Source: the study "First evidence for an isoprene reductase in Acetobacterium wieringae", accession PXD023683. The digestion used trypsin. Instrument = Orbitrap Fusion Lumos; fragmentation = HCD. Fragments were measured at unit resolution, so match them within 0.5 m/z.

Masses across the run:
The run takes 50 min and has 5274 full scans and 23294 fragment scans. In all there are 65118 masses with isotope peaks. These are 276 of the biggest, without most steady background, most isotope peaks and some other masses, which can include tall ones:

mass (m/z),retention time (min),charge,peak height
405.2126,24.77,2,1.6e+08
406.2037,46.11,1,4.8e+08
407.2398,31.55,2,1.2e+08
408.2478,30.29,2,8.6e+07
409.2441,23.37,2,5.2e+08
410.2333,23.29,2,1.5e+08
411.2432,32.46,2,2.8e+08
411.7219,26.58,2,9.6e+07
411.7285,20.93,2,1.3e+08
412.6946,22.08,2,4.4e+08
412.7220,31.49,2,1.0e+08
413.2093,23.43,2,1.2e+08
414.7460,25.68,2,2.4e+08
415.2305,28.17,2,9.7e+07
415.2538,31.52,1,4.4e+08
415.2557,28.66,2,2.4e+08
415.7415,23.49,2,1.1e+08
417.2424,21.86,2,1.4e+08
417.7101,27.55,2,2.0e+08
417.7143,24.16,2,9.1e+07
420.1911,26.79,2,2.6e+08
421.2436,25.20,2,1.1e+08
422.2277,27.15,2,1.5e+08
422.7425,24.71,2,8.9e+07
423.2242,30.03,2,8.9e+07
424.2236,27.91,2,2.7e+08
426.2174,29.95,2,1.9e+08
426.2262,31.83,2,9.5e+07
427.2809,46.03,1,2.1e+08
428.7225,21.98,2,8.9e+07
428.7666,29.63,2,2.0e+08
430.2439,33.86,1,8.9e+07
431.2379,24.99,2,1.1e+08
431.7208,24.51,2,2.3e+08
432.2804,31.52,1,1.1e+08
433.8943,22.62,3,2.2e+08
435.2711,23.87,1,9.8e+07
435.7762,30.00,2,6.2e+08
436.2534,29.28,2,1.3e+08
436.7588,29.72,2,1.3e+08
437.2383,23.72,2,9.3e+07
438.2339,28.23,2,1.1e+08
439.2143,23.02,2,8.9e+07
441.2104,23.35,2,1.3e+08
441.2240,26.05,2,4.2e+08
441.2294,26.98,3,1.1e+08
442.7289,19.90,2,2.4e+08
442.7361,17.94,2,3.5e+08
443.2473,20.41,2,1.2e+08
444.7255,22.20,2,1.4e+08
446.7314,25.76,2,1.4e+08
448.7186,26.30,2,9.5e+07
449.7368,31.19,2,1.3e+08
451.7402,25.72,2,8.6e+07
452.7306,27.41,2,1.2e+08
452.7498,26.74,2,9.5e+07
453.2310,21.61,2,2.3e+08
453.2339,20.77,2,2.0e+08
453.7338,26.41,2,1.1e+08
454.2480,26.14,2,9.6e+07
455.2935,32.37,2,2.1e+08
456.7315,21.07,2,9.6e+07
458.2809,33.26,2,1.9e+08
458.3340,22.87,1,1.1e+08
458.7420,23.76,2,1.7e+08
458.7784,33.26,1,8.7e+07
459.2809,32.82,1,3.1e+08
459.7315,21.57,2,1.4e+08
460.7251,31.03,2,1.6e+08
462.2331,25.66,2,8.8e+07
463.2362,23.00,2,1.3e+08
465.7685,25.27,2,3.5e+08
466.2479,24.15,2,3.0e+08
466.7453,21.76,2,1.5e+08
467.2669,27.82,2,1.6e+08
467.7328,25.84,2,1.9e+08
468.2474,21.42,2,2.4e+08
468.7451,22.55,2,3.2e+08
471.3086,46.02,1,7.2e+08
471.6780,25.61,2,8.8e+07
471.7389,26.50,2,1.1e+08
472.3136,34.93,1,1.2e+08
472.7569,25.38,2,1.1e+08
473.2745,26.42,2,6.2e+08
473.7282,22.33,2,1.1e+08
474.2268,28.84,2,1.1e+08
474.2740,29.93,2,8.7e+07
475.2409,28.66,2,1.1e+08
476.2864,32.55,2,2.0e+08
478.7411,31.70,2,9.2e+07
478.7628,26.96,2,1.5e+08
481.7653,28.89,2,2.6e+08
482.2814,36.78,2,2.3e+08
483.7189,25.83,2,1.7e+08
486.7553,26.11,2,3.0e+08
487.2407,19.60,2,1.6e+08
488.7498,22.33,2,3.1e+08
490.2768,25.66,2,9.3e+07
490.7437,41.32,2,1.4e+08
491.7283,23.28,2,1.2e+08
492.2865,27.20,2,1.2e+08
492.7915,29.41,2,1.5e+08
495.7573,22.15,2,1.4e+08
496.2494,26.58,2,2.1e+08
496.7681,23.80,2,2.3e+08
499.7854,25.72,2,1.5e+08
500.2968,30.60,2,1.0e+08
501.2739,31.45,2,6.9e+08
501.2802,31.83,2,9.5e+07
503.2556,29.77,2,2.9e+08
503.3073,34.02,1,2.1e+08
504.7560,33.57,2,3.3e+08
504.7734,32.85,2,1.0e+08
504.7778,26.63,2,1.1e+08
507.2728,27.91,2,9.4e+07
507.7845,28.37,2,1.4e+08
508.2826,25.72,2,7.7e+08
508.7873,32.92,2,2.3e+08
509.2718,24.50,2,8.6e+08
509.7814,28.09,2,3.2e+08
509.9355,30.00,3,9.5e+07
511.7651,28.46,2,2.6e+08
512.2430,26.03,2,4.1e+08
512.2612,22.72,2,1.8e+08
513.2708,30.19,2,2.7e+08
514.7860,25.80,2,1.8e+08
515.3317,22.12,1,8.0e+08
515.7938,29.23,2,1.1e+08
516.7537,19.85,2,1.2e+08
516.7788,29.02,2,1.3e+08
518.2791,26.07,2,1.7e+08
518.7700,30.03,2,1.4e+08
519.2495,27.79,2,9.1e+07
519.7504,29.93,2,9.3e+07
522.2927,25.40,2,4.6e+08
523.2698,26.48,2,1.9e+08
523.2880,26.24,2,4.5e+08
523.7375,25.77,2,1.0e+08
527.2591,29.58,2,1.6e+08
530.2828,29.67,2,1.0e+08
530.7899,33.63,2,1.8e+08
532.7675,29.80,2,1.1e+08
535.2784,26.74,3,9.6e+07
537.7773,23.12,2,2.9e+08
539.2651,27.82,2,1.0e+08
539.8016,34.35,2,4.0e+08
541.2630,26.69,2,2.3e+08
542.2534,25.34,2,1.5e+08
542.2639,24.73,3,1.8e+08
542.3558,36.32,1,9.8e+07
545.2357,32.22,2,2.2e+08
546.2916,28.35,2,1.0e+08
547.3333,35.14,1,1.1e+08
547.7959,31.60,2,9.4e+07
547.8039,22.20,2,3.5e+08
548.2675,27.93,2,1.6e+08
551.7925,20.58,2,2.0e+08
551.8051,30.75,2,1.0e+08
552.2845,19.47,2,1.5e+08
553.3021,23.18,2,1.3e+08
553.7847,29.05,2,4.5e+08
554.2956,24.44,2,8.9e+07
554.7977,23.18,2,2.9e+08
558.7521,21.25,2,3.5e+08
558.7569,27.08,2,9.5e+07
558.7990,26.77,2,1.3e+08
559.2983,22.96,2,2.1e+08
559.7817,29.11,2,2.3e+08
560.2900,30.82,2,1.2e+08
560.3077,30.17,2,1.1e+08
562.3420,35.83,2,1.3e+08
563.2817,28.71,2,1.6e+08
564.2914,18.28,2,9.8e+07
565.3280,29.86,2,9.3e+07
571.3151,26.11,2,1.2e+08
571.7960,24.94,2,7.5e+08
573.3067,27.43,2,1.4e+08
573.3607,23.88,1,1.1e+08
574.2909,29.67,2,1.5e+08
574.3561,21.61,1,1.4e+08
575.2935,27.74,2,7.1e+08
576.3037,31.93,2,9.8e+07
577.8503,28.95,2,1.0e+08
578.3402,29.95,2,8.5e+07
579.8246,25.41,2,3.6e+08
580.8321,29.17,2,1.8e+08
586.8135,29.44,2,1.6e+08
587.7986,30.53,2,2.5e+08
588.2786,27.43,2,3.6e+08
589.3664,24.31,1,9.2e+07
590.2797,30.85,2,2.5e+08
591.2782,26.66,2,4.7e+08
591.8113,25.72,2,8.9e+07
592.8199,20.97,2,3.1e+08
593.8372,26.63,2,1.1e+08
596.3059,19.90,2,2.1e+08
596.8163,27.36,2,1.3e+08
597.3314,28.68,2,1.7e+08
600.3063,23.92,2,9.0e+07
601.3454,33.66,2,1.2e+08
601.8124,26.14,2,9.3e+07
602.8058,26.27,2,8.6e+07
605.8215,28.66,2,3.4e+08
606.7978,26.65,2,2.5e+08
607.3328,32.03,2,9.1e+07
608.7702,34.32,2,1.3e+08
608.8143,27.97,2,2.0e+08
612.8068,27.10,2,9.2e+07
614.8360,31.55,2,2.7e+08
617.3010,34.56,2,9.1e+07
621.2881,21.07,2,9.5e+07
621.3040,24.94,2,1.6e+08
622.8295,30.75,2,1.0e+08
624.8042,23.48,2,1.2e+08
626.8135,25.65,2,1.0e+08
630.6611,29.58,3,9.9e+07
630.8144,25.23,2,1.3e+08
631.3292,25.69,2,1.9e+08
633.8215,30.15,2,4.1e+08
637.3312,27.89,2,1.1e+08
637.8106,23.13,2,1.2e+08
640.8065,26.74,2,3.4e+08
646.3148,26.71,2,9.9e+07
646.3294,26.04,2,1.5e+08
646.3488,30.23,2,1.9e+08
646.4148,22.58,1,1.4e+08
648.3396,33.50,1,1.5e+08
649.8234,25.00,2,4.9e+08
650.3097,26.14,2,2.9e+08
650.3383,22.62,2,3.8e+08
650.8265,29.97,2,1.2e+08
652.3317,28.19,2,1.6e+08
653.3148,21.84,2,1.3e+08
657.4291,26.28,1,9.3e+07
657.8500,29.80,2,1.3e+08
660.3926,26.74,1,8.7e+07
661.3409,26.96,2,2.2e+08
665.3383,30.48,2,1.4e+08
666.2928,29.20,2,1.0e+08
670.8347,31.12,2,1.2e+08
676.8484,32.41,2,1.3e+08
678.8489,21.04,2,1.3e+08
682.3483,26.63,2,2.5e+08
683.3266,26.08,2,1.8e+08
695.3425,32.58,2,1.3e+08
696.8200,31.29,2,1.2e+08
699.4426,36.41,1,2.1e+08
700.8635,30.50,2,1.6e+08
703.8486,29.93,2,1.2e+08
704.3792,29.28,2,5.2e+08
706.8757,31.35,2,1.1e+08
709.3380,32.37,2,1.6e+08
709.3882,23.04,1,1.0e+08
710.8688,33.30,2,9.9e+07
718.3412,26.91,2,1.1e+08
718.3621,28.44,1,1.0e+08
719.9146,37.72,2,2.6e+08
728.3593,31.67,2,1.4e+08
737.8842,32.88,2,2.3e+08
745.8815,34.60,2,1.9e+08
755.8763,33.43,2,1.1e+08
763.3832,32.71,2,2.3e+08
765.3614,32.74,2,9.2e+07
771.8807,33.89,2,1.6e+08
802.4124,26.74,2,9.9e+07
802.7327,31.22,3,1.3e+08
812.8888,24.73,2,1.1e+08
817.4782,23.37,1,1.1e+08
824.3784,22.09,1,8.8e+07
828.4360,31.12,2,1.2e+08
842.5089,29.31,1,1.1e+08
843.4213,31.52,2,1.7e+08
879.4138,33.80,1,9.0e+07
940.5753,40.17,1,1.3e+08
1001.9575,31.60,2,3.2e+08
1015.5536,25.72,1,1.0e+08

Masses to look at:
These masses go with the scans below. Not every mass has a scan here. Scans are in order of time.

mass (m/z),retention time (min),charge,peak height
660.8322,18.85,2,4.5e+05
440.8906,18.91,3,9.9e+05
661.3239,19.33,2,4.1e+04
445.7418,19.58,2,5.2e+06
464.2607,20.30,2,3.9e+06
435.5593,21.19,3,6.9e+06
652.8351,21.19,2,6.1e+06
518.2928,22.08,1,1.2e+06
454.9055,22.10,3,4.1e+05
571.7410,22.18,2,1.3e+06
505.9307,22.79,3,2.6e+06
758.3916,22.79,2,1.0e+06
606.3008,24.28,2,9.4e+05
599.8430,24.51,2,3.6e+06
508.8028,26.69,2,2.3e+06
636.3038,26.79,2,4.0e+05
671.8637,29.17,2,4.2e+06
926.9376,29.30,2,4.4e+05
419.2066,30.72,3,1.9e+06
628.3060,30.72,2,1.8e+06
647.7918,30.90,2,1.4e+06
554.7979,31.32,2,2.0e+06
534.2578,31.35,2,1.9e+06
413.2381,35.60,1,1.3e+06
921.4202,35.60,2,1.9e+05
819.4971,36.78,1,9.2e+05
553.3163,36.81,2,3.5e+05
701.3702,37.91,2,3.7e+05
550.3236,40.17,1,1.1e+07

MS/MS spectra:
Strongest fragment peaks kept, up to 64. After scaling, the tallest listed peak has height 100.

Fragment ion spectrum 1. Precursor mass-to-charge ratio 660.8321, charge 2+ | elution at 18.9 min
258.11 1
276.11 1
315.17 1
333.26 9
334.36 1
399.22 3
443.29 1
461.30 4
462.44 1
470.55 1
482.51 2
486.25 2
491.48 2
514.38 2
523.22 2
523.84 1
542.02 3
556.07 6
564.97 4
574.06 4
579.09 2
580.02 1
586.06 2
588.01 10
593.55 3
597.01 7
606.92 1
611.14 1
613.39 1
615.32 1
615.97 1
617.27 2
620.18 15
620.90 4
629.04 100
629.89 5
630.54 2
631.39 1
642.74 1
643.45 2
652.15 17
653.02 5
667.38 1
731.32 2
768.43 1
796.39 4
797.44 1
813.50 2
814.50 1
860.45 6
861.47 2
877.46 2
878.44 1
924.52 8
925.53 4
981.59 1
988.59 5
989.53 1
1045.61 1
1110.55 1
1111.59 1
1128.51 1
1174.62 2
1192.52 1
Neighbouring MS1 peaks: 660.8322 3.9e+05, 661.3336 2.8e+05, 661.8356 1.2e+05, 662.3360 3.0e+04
Fragment annotation:
333.26	y3
461.30	y4
399.22	b3
860.45	b7
988.59	b8
1174.62	b10
588.01	b10++
652.15	precursor-H2O++
462.44	y4 isotope
861.47	b7 isotope
989.53	b8 isotope
Sequences that fit: {"RIEAM(ox)NEKGEK": 0.99}

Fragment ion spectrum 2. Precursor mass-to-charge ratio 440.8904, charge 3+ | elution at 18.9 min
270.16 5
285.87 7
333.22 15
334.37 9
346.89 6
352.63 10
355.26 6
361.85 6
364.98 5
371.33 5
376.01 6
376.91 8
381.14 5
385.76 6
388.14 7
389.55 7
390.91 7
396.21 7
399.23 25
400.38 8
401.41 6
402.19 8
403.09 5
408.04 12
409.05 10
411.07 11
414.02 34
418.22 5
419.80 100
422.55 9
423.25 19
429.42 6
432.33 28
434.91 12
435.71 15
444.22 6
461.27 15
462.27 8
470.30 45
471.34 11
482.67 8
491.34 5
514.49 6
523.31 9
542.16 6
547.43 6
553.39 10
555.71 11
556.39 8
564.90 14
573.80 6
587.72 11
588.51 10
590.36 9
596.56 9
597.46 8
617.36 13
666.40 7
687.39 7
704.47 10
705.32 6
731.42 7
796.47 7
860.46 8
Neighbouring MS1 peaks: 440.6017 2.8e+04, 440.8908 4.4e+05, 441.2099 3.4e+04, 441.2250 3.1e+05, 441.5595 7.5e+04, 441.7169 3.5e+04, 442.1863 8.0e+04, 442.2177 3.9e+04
Same neutral mass as scan 1, at another charge and at about the same time. Shared peaks include scan 1's b3, b7, b10++, y3 and y4.
Fragment annotation:
333.22	y3
461.27	y4
590.36	y5
704.47	y6
352.63	y6++
270.16	b2
399.23	b3
470.30	b4
617.36	b5
731.42	b6
860.46	b7
523.31	b9++
587.72	b10++
687.39	y6-NH3
371.33	a3
434.91	precursor-H2O+++
400.38	b3 isotope
471.34	b4 isotope
705.32	y6 isotope
Sequences that fit: {"RIEAM(ox)NEKGEK": 0.99}

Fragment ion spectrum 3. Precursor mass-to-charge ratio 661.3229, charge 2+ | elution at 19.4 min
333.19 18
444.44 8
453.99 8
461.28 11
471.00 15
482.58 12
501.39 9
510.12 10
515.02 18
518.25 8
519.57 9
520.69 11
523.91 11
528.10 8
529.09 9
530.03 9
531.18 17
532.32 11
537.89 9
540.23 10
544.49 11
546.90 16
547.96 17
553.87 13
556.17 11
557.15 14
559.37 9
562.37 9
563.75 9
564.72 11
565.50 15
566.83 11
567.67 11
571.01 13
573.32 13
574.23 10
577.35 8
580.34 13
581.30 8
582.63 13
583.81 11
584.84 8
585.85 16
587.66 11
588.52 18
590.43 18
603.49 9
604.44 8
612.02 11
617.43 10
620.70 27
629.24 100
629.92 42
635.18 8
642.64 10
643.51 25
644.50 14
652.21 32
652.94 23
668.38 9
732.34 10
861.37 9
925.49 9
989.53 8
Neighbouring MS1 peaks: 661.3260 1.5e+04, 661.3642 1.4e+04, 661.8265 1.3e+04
Against scan 2, this peptide measures about 0.98 Da heavier. Shared peaks include that scan's b5, y3, y4 and y5.
Fragment annotation:
333.19	y3
461.28	y4
590.43	y5
617.43	b5
732.34	b6
861.37	b7
989.53	b8
444.44	y4-NH3
652.21	precursor-H2O++
Sequences that fit: {"RIEAM(ox)N(deam)EKGEK": 0.95}

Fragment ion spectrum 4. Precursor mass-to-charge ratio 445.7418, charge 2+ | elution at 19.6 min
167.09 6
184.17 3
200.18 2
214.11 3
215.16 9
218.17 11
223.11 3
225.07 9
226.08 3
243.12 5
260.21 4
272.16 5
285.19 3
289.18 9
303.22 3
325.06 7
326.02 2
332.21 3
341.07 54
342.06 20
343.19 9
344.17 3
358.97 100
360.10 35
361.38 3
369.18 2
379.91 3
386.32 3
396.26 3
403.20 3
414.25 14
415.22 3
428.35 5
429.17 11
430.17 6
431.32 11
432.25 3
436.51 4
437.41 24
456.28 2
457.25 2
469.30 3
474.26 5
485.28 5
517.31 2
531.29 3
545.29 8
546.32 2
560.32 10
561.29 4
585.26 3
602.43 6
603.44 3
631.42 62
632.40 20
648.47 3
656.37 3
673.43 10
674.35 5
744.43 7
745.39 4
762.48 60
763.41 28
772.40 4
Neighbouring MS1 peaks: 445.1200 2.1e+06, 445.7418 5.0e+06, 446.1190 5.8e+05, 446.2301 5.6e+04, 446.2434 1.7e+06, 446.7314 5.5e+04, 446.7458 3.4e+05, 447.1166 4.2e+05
Fragment annotation:
218.17	y2
289.18	y3
431.32	y5
560.32	y6
631.42	y7
762.48	y8
260.21	b2
531.29	b5
602.43	b6
673.43	b7
200.18	y2-H2O
414.25	y5-NH3
243.12	b2-NH3
585.26	b6-NH3
656.37	b7-NH3
303.22	a3
415.22	y5-NH3 isotope
561.29	y6 isotope
603.44	b6 isotope
632.40	y7 isotope
674.35	b7 isotope
763.41	y8 isotope
Sequences that fit: {"KMAEAAAAK": 0.99}

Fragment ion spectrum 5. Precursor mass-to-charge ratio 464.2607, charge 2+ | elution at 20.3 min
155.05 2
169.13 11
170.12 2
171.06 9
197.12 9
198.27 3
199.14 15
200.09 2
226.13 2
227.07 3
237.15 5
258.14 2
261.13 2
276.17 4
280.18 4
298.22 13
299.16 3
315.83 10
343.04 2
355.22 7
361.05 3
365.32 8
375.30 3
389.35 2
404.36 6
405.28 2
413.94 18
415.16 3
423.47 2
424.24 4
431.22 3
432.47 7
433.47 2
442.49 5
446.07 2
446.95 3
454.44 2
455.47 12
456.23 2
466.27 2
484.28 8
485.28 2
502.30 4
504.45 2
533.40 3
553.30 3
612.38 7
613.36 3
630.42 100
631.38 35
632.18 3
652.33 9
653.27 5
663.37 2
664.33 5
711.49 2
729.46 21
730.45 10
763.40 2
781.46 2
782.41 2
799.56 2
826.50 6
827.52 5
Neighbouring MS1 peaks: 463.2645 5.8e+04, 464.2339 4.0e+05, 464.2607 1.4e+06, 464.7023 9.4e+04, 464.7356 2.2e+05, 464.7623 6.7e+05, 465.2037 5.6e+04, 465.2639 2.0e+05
Fragment annotation:
276.17	y2
404.36	y3
533.40	y4
630.42	y5
315.83	y5++
729.46	y6
826.50	y7
413.94	y7++
199.14	b2
298.22	b3
652.33	b6
781.46	b7
612.38	y5-H2O
711.49	y6-H2O
280.18	b3-H2O
763.40	b7-H2O
171.06	a2
455.47	precursor-H2O++
405.28	y3 isotope
631.38	y5 isotope
653.27	b6 isotope
730.45	y6 isotope
Sequences that fit: {"TPVPEKEK": 0.99}

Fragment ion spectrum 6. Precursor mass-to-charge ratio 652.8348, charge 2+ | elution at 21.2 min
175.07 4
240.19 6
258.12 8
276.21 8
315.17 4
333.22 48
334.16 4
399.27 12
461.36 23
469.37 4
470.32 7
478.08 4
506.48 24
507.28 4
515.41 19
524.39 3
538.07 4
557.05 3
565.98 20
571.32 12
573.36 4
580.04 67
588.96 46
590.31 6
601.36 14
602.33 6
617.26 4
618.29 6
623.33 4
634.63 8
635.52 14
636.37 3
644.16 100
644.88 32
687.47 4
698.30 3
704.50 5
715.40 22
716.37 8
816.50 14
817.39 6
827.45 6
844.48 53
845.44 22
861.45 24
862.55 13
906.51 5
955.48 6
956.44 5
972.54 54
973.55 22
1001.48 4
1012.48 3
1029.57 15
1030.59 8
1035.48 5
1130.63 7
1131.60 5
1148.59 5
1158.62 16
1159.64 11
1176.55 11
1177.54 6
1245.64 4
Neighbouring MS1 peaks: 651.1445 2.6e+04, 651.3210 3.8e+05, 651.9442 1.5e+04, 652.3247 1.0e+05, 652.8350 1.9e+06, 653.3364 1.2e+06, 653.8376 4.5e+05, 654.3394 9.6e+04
Against scan 2, this peptide measures about 15.99 Da lighter. The peaks in common include that scan's b3, b4, y3, y4, y5 and y6. Shifted by that mass, divided by the ion's charge: scan 2's b5 to 601.36, b6 to 715.40, b7 to 844.48, b9++ to 515.41, b10++ to 580.04.
Fragment annotation:
276.21	y2
333.22	y3
461.36	y4
590.31	y5
704.50	y6
906.51	y8
1035.48	y9
1148.59	y10
399.27	b3
470.32	b4
601.36	b5
715.40	b6
844.48	b7
972.54	b8
1029.57	b9
515.41	b9++
1158.62	b10
580.04	b10++
258.12	y2-H2O
315.17	y3-H2O
565.98	y10-H2O++
698.30	b6-NH3
827.45	b7-NH3
955.48	b8-NH3
1012.48	b9-NH3
506.48	b9-H2O++
816.50	a7
644.16	precursor-H2O++
602.33	b5 isotope
716.37	b6 isotope
845.44	b7 isotope
973.55	b8 isotope
1030.59	b9 isotope
1159.64	b10 isotope
Sequences that fit: {"RIEAMNEKGEK": 0.99}

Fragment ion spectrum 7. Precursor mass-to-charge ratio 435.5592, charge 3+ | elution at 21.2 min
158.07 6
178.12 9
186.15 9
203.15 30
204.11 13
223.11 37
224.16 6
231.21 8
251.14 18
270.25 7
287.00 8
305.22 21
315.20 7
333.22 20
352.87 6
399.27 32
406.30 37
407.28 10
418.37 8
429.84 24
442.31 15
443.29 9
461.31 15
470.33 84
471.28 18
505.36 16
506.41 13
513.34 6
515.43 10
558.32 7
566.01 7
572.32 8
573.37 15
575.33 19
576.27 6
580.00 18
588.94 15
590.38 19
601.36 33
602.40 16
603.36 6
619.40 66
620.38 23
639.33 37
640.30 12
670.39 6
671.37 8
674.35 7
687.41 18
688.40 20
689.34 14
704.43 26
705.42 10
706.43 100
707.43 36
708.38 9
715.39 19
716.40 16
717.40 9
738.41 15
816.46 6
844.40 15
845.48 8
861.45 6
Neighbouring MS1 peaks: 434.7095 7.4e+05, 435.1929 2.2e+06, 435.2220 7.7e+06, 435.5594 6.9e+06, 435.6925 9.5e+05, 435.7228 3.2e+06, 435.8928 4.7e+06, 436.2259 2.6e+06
The same neutral mass as scan 6, in a different charge state and at about the same time. Shared peaks include scan 6's b6, b7, b9++, b10++, y3, y4, y5 and y6.
Fragment annotation:
333.22	y3
461.31	y4
231.21	y4++
590.38	y5
704.43	y6
352.87	y6++
418.37	y7++
270.25	b2
399.27	b3
470.33	b4
601.36	b5
715.39	b6
844.40	b7
515.43	b9++
580.00	b10++
315.20	y3-H2O
572.32	y5-H2O
566.01	y10-H2O++
442.31	a4
573.37	y5-NH3 or a5
687.41	y6-NH3 or a6
429.84	precursor-H2O+++
471.28	b4 isotope
602.40	b5 isotope
705.42	y6 isotope
845.48	b7 isotope
Sequences that fit: {"RIEAMNEKGEK": 0.99}

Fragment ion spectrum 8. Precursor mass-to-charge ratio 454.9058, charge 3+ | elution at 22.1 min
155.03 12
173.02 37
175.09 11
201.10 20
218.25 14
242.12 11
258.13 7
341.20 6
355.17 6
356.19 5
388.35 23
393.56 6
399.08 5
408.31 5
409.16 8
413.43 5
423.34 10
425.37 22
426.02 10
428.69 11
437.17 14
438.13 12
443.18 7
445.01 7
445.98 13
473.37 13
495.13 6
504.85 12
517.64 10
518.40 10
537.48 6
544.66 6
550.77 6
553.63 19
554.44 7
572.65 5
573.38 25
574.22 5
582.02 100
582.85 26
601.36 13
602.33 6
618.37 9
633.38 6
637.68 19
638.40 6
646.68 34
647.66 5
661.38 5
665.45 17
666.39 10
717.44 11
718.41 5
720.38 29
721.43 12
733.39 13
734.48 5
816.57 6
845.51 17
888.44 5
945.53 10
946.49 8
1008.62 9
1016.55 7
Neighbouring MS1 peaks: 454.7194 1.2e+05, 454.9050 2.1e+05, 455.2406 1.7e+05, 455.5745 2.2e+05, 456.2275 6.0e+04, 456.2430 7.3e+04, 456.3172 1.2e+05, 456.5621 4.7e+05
Fragment annotation:
218.25	y2
618.37	y5
717.44	y6
845.51	y7
423.34	y7++
1008.62	y8
504.85	y8++
553.63	y9++
582.02	y10++
388.35	y10+++
646.68	y11++
201.10	b2
258.13	b3
355.17	b4
518.40	b5
1016.55	b9
601.36	y5-NH3
173.02	a2
602.33	y5-NH3 isotope
718.41	y6 isotope
Sequences that fit: {"AEGPYKVRDEAK": 0.99}

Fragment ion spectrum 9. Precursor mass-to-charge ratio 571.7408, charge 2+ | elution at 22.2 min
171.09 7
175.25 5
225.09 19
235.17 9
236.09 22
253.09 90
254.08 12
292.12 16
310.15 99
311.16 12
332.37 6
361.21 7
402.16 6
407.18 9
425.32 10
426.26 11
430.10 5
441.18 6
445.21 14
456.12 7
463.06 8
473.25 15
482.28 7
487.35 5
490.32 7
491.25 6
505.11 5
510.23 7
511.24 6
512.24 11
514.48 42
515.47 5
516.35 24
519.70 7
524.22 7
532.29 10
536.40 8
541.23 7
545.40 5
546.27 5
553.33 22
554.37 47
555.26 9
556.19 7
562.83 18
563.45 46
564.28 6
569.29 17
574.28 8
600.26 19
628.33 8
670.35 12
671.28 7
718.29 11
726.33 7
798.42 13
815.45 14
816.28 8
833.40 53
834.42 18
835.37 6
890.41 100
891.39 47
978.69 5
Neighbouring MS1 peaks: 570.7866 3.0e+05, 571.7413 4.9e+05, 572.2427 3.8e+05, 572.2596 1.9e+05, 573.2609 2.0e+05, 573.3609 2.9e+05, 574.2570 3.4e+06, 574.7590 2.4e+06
Fragment annotation:
425.32	y3
482.28	y4
569.29	y5
670.35	y6
833.40	y7
890.41	y8
514.48	y9++
253.09	b2
473.25	b4
574.28	b5
718.29	b7
407.18	y3-H2O
235.17	b2-H2O
236.09	b2-NH3
292.12	b3-H2O
225.09	a2
445.21	a4
546.27	a5
310.15	b3 or y2
815.45	y7-H2O or b8-H2O
562.83	precursor-H2O++
834.42	y7 isotope
891.39	y8 isotope
Sequences that fit: {"DHGYTSGDYK": 0.99}

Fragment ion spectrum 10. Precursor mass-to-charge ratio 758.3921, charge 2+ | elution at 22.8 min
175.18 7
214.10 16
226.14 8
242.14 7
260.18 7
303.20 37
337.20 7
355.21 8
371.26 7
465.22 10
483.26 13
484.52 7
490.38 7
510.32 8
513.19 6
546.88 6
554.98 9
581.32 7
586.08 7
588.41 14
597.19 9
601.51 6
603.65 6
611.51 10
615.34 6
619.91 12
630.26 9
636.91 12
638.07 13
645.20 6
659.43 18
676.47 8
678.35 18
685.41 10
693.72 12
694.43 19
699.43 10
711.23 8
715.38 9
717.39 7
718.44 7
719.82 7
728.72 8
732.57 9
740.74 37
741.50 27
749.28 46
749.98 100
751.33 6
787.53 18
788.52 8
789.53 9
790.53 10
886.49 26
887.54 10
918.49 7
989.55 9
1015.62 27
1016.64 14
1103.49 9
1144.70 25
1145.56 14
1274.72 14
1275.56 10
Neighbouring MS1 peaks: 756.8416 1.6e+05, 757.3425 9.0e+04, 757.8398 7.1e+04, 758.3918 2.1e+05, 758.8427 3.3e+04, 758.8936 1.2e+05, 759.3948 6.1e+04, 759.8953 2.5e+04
Fragment annotation:
175.18	y1
303.20	y2
588.41	y5
659.43	y6
787.53	y7
886.49	y8
1015.62	y9
1144.70	y10
636.91	y11++
630.26	b5
226.14	b2-H2O
355.21	b3-NH3
483.26	b4-H2O
749.28	precursor-H2O++
788.52	y7 isotope
887.54	y8 isotope
1016.64	y9 isotope
1145.56	y10 isotope
Sequences that fit: {"ENKEEVQAGLDKR": 0.99}

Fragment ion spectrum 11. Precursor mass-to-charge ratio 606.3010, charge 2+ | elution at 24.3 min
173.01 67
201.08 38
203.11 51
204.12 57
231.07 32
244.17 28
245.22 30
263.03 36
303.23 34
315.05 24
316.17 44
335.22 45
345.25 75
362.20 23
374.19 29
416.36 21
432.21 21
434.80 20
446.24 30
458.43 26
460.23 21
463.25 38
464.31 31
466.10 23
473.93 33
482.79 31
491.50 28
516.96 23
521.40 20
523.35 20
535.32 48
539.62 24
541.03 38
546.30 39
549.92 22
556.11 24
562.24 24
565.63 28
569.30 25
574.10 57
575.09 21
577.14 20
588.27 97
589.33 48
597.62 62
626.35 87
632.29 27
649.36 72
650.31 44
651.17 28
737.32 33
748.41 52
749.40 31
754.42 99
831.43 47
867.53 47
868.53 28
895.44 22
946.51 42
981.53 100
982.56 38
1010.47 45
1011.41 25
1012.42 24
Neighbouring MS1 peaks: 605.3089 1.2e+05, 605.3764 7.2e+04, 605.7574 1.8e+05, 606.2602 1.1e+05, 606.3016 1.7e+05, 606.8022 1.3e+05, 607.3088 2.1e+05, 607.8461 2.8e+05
Fragment annotation:
303.23	y2
432.21	y3
569.30	y4
626.35	y5
754.42	y6
867.53	y7
981.53	y8
491.50	y8++
541.03	y9++
231.07	b2
345.25	b3
458.43	b4
203.11	a2
597.62	precursor-H2O++
868.53	y7 isotope
982.56	y8 isotope
Sequences that fit: {"MVNLQGHEQR": 0.99}

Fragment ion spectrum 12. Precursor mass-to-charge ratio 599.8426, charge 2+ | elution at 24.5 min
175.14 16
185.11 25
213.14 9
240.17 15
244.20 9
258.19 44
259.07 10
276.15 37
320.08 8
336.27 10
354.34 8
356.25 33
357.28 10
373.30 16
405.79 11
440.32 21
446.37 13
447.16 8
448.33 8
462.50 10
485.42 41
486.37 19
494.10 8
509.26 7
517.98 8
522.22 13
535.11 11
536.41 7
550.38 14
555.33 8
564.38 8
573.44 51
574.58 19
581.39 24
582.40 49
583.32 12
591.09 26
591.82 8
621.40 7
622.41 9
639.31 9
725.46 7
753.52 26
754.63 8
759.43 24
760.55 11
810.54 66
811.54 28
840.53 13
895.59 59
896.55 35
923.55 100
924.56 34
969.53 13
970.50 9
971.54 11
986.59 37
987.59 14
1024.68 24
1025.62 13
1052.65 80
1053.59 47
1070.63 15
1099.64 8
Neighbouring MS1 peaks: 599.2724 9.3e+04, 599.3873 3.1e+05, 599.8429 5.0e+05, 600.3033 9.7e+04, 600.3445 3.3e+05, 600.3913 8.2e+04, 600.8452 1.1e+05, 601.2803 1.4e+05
Fragment annotation:
276.15	y2
446.37	y4
759.43	y7
986.59	y9
494.10	y9++
1099.64	y10
550.38	y10++
213.14	b2
440.32	b4
753.52	b7
810.54	b8
405.79	b8++
923.55	b9
462.50	b9++
1052.65	b10
258.19	y2-H2O
969.53	y9-NH3
517.98	b10-H2O++
725.46	a7
591.09	precursor-H2O++
754.63	b7 isotope
760.55	y7 isotope
811.54	b8 isotope
924.56	b9 isotope
970.50	y9-NH3 isotope
987.59	y9 isotope
1053.59	b10 isotope
Sequences that fit: {"VIARPSEGIEK": 0.90}

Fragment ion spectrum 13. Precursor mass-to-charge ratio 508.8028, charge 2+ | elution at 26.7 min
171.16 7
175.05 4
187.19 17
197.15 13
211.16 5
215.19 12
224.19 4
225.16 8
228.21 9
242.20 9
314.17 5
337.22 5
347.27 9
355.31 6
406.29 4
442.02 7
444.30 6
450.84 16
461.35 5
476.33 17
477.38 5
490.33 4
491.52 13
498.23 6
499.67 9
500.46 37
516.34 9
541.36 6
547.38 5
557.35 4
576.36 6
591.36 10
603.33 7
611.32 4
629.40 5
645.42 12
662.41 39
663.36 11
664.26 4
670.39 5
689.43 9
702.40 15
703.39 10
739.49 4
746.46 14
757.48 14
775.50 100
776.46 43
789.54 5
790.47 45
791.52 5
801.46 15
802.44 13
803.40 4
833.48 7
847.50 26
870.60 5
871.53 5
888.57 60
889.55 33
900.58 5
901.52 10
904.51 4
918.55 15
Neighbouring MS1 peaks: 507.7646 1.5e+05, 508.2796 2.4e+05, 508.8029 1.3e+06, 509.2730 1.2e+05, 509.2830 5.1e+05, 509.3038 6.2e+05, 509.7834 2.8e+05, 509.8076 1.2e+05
Fragment annotation:
347.27	y3
476.33	y4
591.36	y5
662.41	y6
775.50	y7
888.57	y8
242.20	b2
355.31	b3
541.36	b5
670.39	b6
757.48	b7
645.42	y6-NH3
224.19	b2-H2O
225.16	b2-NH3
337.22	b3-H2O
739.49	b7-H2O
499.67	precursor-H2O++
477.38	y4 isotope
663.36	y6 isotope
776.46	y7 isotope
889.55	y8 isotope
Sequences that fit: {"KLLADESIK": 0.99}

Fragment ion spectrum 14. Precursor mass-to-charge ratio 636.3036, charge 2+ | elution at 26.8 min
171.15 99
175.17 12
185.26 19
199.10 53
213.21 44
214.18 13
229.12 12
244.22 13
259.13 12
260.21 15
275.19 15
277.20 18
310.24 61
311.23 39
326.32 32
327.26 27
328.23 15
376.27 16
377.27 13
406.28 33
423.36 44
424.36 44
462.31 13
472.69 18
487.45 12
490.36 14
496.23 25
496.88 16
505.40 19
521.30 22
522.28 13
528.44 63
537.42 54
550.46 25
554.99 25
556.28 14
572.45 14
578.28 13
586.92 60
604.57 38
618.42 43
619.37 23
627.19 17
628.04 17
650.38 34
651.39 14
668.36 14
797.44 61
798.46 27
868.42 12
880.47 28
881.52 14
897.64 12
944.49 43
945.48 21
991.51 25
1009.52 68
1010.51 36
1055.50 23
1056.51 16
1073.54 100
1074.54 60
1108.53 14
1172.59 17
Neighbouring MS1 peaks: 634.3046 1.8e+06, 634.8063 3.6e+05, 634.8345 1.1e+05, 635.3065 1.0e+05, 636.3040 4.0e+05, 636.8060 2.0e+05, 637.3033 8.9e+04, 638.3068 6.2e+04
Fragment annotation:
275.19	y2
406.28	y3
521.30	y4
650.38	y5
797.44	y6
944.49	y7
472.69	y7++
1073.54	y8
537.42	y8++
1172.59	y9
586.92	y9++
199.10	b2
328.23	b3
1055.50	y8-H2O
310.24	b3-H2O
1108.53	b9-NH3
171.15	a2
651.39	y5 isotope
798.46	y6 isotope
945.48	y7 isotope
1074.54	y8 isotope
Sequences that fit: {"VVEM(ox)FEDMKK": 0.99}

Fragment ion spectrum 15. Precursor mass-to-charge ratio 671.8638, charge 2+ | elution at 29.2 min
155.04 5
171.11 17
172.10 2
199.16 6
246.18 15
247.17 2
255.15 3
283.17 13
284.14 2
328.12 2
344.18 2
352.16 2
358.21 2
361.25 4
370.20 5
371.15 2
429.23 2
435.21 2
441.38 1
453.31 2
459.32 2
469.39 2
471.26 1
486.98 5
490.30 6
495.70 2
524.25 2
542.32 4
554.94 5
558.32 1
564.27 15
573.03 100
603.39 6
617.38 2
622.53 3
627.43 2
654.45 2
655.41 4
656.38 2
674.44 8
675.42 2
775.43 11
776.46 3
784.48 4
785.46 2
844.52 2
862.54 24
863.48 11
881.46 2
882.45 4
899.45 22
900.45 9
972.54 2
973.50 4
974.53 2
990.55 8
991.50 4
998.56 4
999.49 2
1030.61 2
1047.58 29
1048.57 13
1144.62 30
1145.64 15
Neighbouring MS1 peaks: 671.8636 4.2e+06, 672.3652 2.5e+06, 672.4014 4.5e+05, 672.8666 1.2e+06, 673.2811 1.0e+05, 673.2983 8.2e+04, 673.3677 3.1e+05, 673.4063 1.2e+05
Fragment annotation:
246.18	y2
361.25	y3
490.30	y4
603.39	y5
674.44	y6
775.43	y7
862.54	y8
990.55	y9
1047.58	y10
1144.62	y11
573.03	y11++
622.53	y12++
199.16	b2
344.18	y3-NH3
973.50	y9-NH3
1030.61	y10-NH3
171.11	a2
453.31	a5
675.42	y6 isotope
776.46	y7 isotope
863.48	y8 isotope
974.53	y9-NH3 isotope
991.50	y9 isotope
1048.57	y10 isotope
1145.64	y11 isotope
Sequences that fit: {"VVPGQSTALEDVK": 0.99}

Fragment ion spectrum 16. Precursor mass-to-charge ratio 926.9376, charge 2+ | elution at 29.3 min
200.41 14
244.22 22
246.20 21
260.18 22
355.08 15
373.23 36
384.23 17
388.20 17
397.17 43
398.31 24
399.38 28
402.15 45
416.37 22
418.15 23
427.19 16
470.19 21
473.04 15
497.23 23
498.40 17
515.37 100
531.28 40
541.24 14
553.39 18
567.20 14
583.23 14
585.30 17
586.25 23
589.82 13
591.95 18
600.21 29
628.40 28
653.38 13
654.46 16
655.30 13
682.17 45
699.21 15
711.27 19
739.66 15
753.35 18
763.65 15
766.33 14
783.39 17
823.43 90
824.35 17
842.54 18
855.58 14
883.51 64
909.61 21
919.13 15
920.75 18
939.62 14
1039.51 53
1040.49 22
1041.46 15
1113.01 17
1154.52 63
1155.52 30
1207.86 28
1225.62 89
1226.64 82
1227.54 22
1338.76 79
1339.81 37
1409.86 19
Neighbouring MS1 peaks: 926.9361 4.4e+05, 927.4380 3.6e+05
Fragment annotation:
553.39	y4
766.33	y6
823.43	y7
1039.51	y9
1154.52	y10
1225.62	y11
1338.76	y12
1409.86	y13
373.23	b4
515.37	b6
628.40	b7
497.23	b6-H2O
416.37	a5
824.35	y7 isotope
1040.49	y9 isotope
1155.52	y10 isotope
1226.64	y11 isotope
1339.81	y12 isotope
Sequences that fit: {"LSGDAALADTN(deam)GNVQSYR": 0.95}

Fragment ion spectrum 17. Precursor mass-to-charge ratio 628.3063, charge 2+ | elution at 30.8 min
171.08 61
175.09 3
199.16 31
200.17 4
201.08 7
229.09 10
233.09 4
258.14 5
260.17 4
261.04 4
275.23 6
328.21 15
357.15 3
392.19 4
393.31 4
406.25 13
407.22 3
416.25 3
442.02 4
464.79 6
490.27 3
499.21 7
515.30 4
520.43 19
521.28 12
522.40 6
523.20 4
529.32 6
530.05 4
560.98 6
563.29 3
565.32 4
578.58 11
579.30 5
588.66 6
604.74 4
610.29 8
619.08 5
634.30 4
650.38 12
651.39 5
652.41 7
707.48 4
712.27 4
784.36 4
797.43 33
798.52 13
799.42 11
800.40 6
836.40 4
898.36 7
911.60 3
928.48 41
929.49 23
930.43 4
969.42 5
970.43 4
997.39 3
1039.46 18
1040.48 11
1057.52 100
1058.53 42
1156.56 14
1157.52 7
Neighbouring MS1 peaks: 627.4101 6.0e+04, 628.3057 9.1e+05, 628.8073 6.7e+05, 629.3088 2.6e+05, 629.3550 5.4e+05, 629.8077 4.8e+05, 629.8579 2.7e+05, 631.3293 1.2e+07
Compared with scan 14, the neutral mass is about 15.99 Da lighter. Recurring here: scan 14's b2, b3, y2, y3, y4, y5 and y6. Moved by the same mass, divided by the ion's charge: that scan's y7 to 928.48, y7++ to 464.79, y8 to 1057.52, y8++ to 529.32, y9 to 1156.56.
Fragment annotation:
275.23	y2
406.25	y3
521.28	y4
650.38	y5
797.43	y6
928.48	y7
464.79	y7++
1057.52	y8
529.32	y8++
1156.56	y9
199.16	b2
328.21	b3
258.14	y2-NH3
1039.46	y8-H2O
520.43	y8-H2O++
171.08	a2
407.22	y3 isotope
651.39	y5 isotope
798.52	y6 isotope
929.49	y7 isotope
1058.53	y8 isotope
1157.52	y9 isotope
Sequences that fit: {"VVEMFEDMKK": 0.99}

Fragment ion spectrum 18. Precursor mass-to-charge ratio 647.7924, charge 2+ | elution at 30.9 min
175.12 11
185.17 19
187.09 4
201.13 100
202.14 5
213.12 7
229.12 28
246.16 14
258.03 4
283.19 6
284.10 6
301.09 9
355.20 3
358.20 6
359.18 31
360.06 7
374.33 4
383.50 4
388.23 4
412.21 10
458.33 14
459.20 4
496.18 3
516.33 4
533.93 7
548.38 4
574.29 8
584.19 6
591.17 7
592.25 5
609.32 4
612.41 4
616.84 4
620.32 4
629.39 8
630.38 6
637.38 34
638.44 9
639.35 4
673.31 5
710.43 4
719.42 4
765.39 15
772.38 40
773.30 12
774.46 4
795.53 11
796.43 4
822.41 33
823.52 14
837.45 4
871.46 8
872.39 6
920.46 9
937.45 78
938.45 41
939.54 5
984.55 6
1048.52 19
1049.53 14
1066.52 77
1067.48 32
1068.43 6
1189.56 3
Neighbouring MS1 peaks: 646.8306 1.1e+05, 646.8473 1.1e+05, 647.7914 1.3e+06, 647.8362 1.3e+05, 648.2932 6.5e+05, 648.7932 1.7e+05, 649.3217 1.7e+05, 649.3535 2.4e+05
Fragment annotation: nothing assigned
Sequences that fit: no reliable match

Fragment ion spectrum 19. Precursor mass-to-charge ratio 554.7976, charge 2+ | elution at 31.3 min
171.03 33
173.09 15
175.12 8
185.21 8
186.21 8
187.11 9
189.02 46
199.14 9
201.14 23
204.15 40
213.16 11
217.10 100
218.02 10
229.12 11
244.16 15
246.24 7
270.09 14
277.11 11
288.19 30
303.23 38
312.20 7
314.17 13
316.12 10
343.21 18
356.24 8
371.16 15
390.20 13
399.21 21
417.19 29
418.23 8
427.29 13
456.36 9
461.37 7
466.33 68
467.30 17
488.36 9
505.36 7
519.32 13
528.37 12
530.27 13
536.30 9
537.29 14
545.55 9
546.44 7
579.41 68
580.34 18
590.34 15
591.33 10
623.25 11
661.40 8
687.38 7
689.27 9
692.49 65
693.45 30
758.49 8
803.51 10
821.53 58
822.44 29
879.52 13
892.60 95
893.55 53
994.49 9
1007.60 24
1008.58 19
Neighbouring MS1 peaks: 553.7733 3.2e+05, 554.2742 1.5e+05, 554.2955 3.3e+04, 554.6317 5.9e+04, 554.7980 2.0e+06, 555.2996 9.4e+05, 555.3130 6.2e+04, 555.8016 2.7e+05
Fragment annotation:
204.15	y2
303.23	y3
466.33	y4
579.41	y5
692.49	y6
821.53	y7
892.60	y8
1007.60	y9
217.10	b2
288.19	b3
417.19	b4
530.27	b5
187.11	y2-NH3
803.51	y7-H2O
199.14	b2-H2O
270.09	b3-H2O
399.21	b4-H2O
189.02	a2
418.23	b4 isotope
467.30	y4 isotope
580.34	y5 isotope
693.45	y6 isotope
822.44	y7 isotope
893.55	y8 isotope
1008.58	y9 isotope
Sequences that fit: {"TDAEIIYVGK": 0.99}

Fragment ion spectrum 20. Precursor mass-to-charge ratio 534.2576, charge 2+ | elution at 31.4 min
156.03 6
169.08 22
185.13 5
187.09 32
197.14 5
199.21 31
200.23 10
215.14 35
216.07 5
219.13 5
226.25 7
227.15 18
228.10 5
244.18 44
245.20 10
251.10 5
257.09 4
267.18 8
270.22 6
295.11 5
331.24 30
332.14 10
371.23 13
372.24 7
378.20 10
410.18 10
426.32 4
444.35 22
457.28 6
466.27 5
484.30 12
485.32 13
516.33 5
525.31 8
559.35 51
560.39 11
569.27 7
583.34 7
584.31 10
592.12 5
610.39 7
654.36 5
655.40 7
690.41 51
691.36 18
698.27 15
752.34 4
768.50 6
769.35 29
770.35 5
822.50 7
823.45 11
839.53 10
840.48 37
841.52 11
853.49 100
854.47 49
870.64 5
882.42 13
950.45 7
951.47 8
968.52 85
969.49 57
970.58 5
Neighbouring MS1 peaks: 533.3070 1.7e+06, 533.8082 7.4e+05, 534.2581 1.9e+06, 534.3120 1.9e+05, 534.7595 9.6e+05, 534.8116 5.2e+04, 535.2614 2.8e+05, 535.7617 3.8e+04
Fragment annotation:
244.18	y2
331.24	y3
444.35	y4
559.35	y5
690.41	y6
853.49	y7
968.52	y8
215.14	b2
378.20	b3
226.25	y2-H2O
227.15	y2-NH3
426.32	y4-H2O
950.45	y8-H2O
951.47	y8-NH3
197.14	b2-H2O
187.09	a2
525.31	precursor-H2O++
560.39	y5 isotope
691.36	y6 isotope
854.47	y7 isotope
969.49	y8 isotope
Sequences that fit: {"VDYMDISPK": 0.99}

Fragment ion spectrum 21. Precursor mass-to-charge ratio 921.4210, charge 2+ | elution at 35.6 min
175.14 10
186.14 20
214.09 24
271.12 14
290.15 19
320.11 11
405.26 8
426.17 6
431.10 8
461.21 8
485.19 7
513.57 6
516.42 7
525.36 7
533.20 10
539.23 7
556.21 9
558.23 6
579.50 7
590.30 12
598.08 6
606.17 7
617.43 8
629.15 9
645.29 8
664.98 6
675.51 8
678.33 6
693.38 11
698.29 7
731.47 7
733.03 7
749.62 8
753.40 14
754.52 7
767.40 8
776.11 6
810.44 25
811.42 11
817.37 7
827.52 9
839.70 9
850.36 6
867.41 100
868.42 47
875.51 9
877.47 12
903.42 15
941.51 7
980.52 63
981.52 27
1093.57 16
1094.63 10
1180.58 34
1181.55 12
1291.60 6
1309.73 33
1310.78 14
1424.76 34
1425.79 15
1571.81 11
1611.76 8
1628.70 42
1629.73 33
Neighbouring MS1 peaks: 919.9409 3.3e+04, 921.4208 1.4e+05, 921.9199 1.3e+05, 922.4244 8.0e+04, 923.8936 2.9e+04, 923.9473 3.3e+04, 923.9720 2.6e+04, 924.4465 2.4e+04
Fragment annotation:
175.14	y1
290.15	y2
405.26	y3
590.30	y5
753.40	y6
810.44	y7
867.41	y8
980.52	y9
1093.57	y10
1180.58	y11
1309.73	y12
1424.76	y13
1571.81	y14
1628.70	y15
214.09	b2
271.12	b3
850.36	y8-NH3
1611.76	y15-NH3
645.29	b6-NH3
731.47	b7-H2O
186.14	a2
533.20	y4 or b5
754.52	y6 isotope
811.42	y7 isotope
868.42	y8 isotope
981.52	y9 isotope
1094.63	y10 isotope
1181.55	y11 isotope
1310.78	y12 isotope
1425.79	y13 isotope
1629.73	y15 isotope
Sequences that fit: {"NVGFDESLIGGYGQDDR": 0.99}

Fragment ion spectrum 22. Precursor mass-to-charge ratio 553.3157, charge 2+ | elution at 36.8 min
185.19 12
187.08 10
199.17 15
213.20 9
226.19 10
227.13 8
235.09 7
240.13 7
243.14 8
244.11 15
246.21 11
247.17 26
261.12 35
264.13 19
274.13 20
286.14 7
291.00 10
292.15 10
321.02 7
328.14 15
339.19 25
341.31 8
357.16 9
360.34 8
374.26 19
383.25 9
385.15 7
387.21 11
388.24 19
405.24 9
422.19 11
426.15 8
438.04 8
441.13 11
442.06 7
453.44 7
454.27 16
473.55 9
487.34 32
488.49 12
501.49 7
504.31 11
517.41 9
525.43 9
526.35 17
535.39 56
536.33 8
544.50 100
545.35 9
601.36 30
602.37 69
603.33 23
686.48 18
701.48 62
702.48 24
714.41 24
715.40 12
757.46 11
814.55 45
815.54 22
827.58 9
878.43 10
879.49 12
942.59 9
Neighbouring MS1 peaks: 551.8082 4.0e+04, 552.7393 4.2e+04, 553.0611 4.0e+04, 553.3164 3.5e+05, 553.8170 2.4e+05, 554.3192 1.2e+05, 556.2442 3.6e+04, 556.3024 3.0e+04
Fragment annotation:
261.12	y2
374.26	y3
487.34	y4
602.37	y5
701.48	y6
814.55	y7
292.15	b2
405.24	b3
504.31	b4
243.14	y2-H2O
274.13	b2-H2O
387.21	b3-H2O
388.24	b3-NH3
601.36	b5-H2O
714.41	b6-H2O
827.58	b7-H2O
942.59	b8-NH3
264.13	a2
244.11	y2-NH3 or y4++
544.50	precursor-H2O++
488.49	y4 isotope
603.33	y5 isotope
702.48	y6 isotope
815.54	y7 isotope
Sequences that fit: {"QYLVDLLNK": 0.99}

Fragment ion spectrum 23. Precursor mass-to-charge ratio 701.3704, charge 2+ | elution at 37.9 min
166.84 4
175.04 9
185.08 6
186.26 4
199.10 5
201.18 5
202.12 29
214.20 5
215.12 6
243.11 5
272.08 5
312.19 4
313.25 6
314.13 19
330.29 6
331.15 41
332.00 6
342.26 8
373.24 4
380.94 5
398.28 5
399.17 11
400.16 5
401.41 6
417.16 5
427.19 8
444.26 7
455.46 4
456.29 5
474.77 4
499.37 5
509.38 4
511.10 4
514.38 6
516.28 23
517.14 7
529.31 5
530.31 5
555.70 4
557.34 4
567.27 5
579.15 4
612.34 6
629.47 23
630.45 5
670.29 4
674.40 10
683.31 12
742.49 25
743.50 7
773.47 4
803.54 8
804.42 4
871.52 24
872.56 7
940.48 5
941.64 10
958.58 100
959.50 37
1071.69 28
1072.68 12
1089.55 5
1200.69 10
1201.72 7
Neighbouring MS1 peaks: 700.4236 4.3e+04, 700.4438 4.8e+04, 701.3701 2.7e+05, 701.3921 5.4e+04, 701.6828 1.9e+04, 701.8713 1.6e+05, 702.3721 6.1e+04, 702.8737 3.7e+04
Fragment annotation:
175.04	y1
516.28	y4
629.47	y5
742.49	y6
871.52	y7
958.58	y8
1071.69	y9
1200.69	y10
202.12	b2
331.15	b3
444.26	b4
773.47	b7
272.08	y2-NH3
499.37	y4-NH3
612.34	y5-NH3
940.48	y8-H2O
185.08	b2-NH3
313.25	b3-H2O
314.13	b3-NH3
427.19	b4-NH3
514.38	b5-NH3
517.14	y4 isotope
630.45	y5 isotope
743.50	y6 isotope
872.56	y7 isotope
959.50	y8 isotope
1072.68	y9 isotope
1201.72	y10 isotope
Sequences that fit: {"SNEISELLNINR": 0.99}

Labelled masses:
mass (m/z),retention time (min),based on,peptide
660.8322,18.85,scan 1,RIEAM(ox)NEKGEK
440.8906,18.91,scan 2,RIEAM(ox)NEKGEK
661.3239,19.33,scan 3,RIEAM(ox)N(deam)EKGEK
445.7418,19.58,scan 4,KMAEAAAAK
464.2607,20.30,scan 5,TPVPEKEK
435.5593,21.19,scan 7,RIEAMNEKGEK
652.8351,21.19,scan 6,RIEAMNEKGEK
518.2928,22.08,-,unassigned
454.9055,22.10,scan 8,AEGPYKVRDEAK
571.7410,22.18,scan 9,DHGYTSGDYK
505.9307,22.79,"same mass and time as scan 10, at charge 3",ENKEEVQAGLDKR
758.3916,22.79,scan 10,ENKEEVQAGLDKR
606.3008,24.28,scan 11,MVNLQGHEQR
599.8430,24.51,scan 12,VIARPSEGIEK
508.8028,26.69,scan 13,KLLADESIK
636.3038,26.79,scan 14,VVEM(ox)FEDMKK
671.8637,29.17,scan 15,VVPGQSTALEDVK
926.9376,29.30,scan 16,LSGDAALADTN(deam)GNVQSYR
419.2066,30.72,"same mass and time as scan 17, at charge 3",VVEMFEDMKK
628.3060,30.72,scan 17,VVEMFEDMKK
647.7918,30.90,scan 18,unassigned
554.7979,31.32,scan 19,TDAEIIYVGK
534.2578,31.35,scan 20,VDYMDISPK
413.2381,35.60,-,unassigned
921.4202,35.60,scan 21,NVGFDESLIGGYGQDDR
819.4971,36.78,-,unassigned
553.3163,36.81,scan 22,QYLVDLLNK
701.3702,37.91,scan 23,SNEISELLNINR
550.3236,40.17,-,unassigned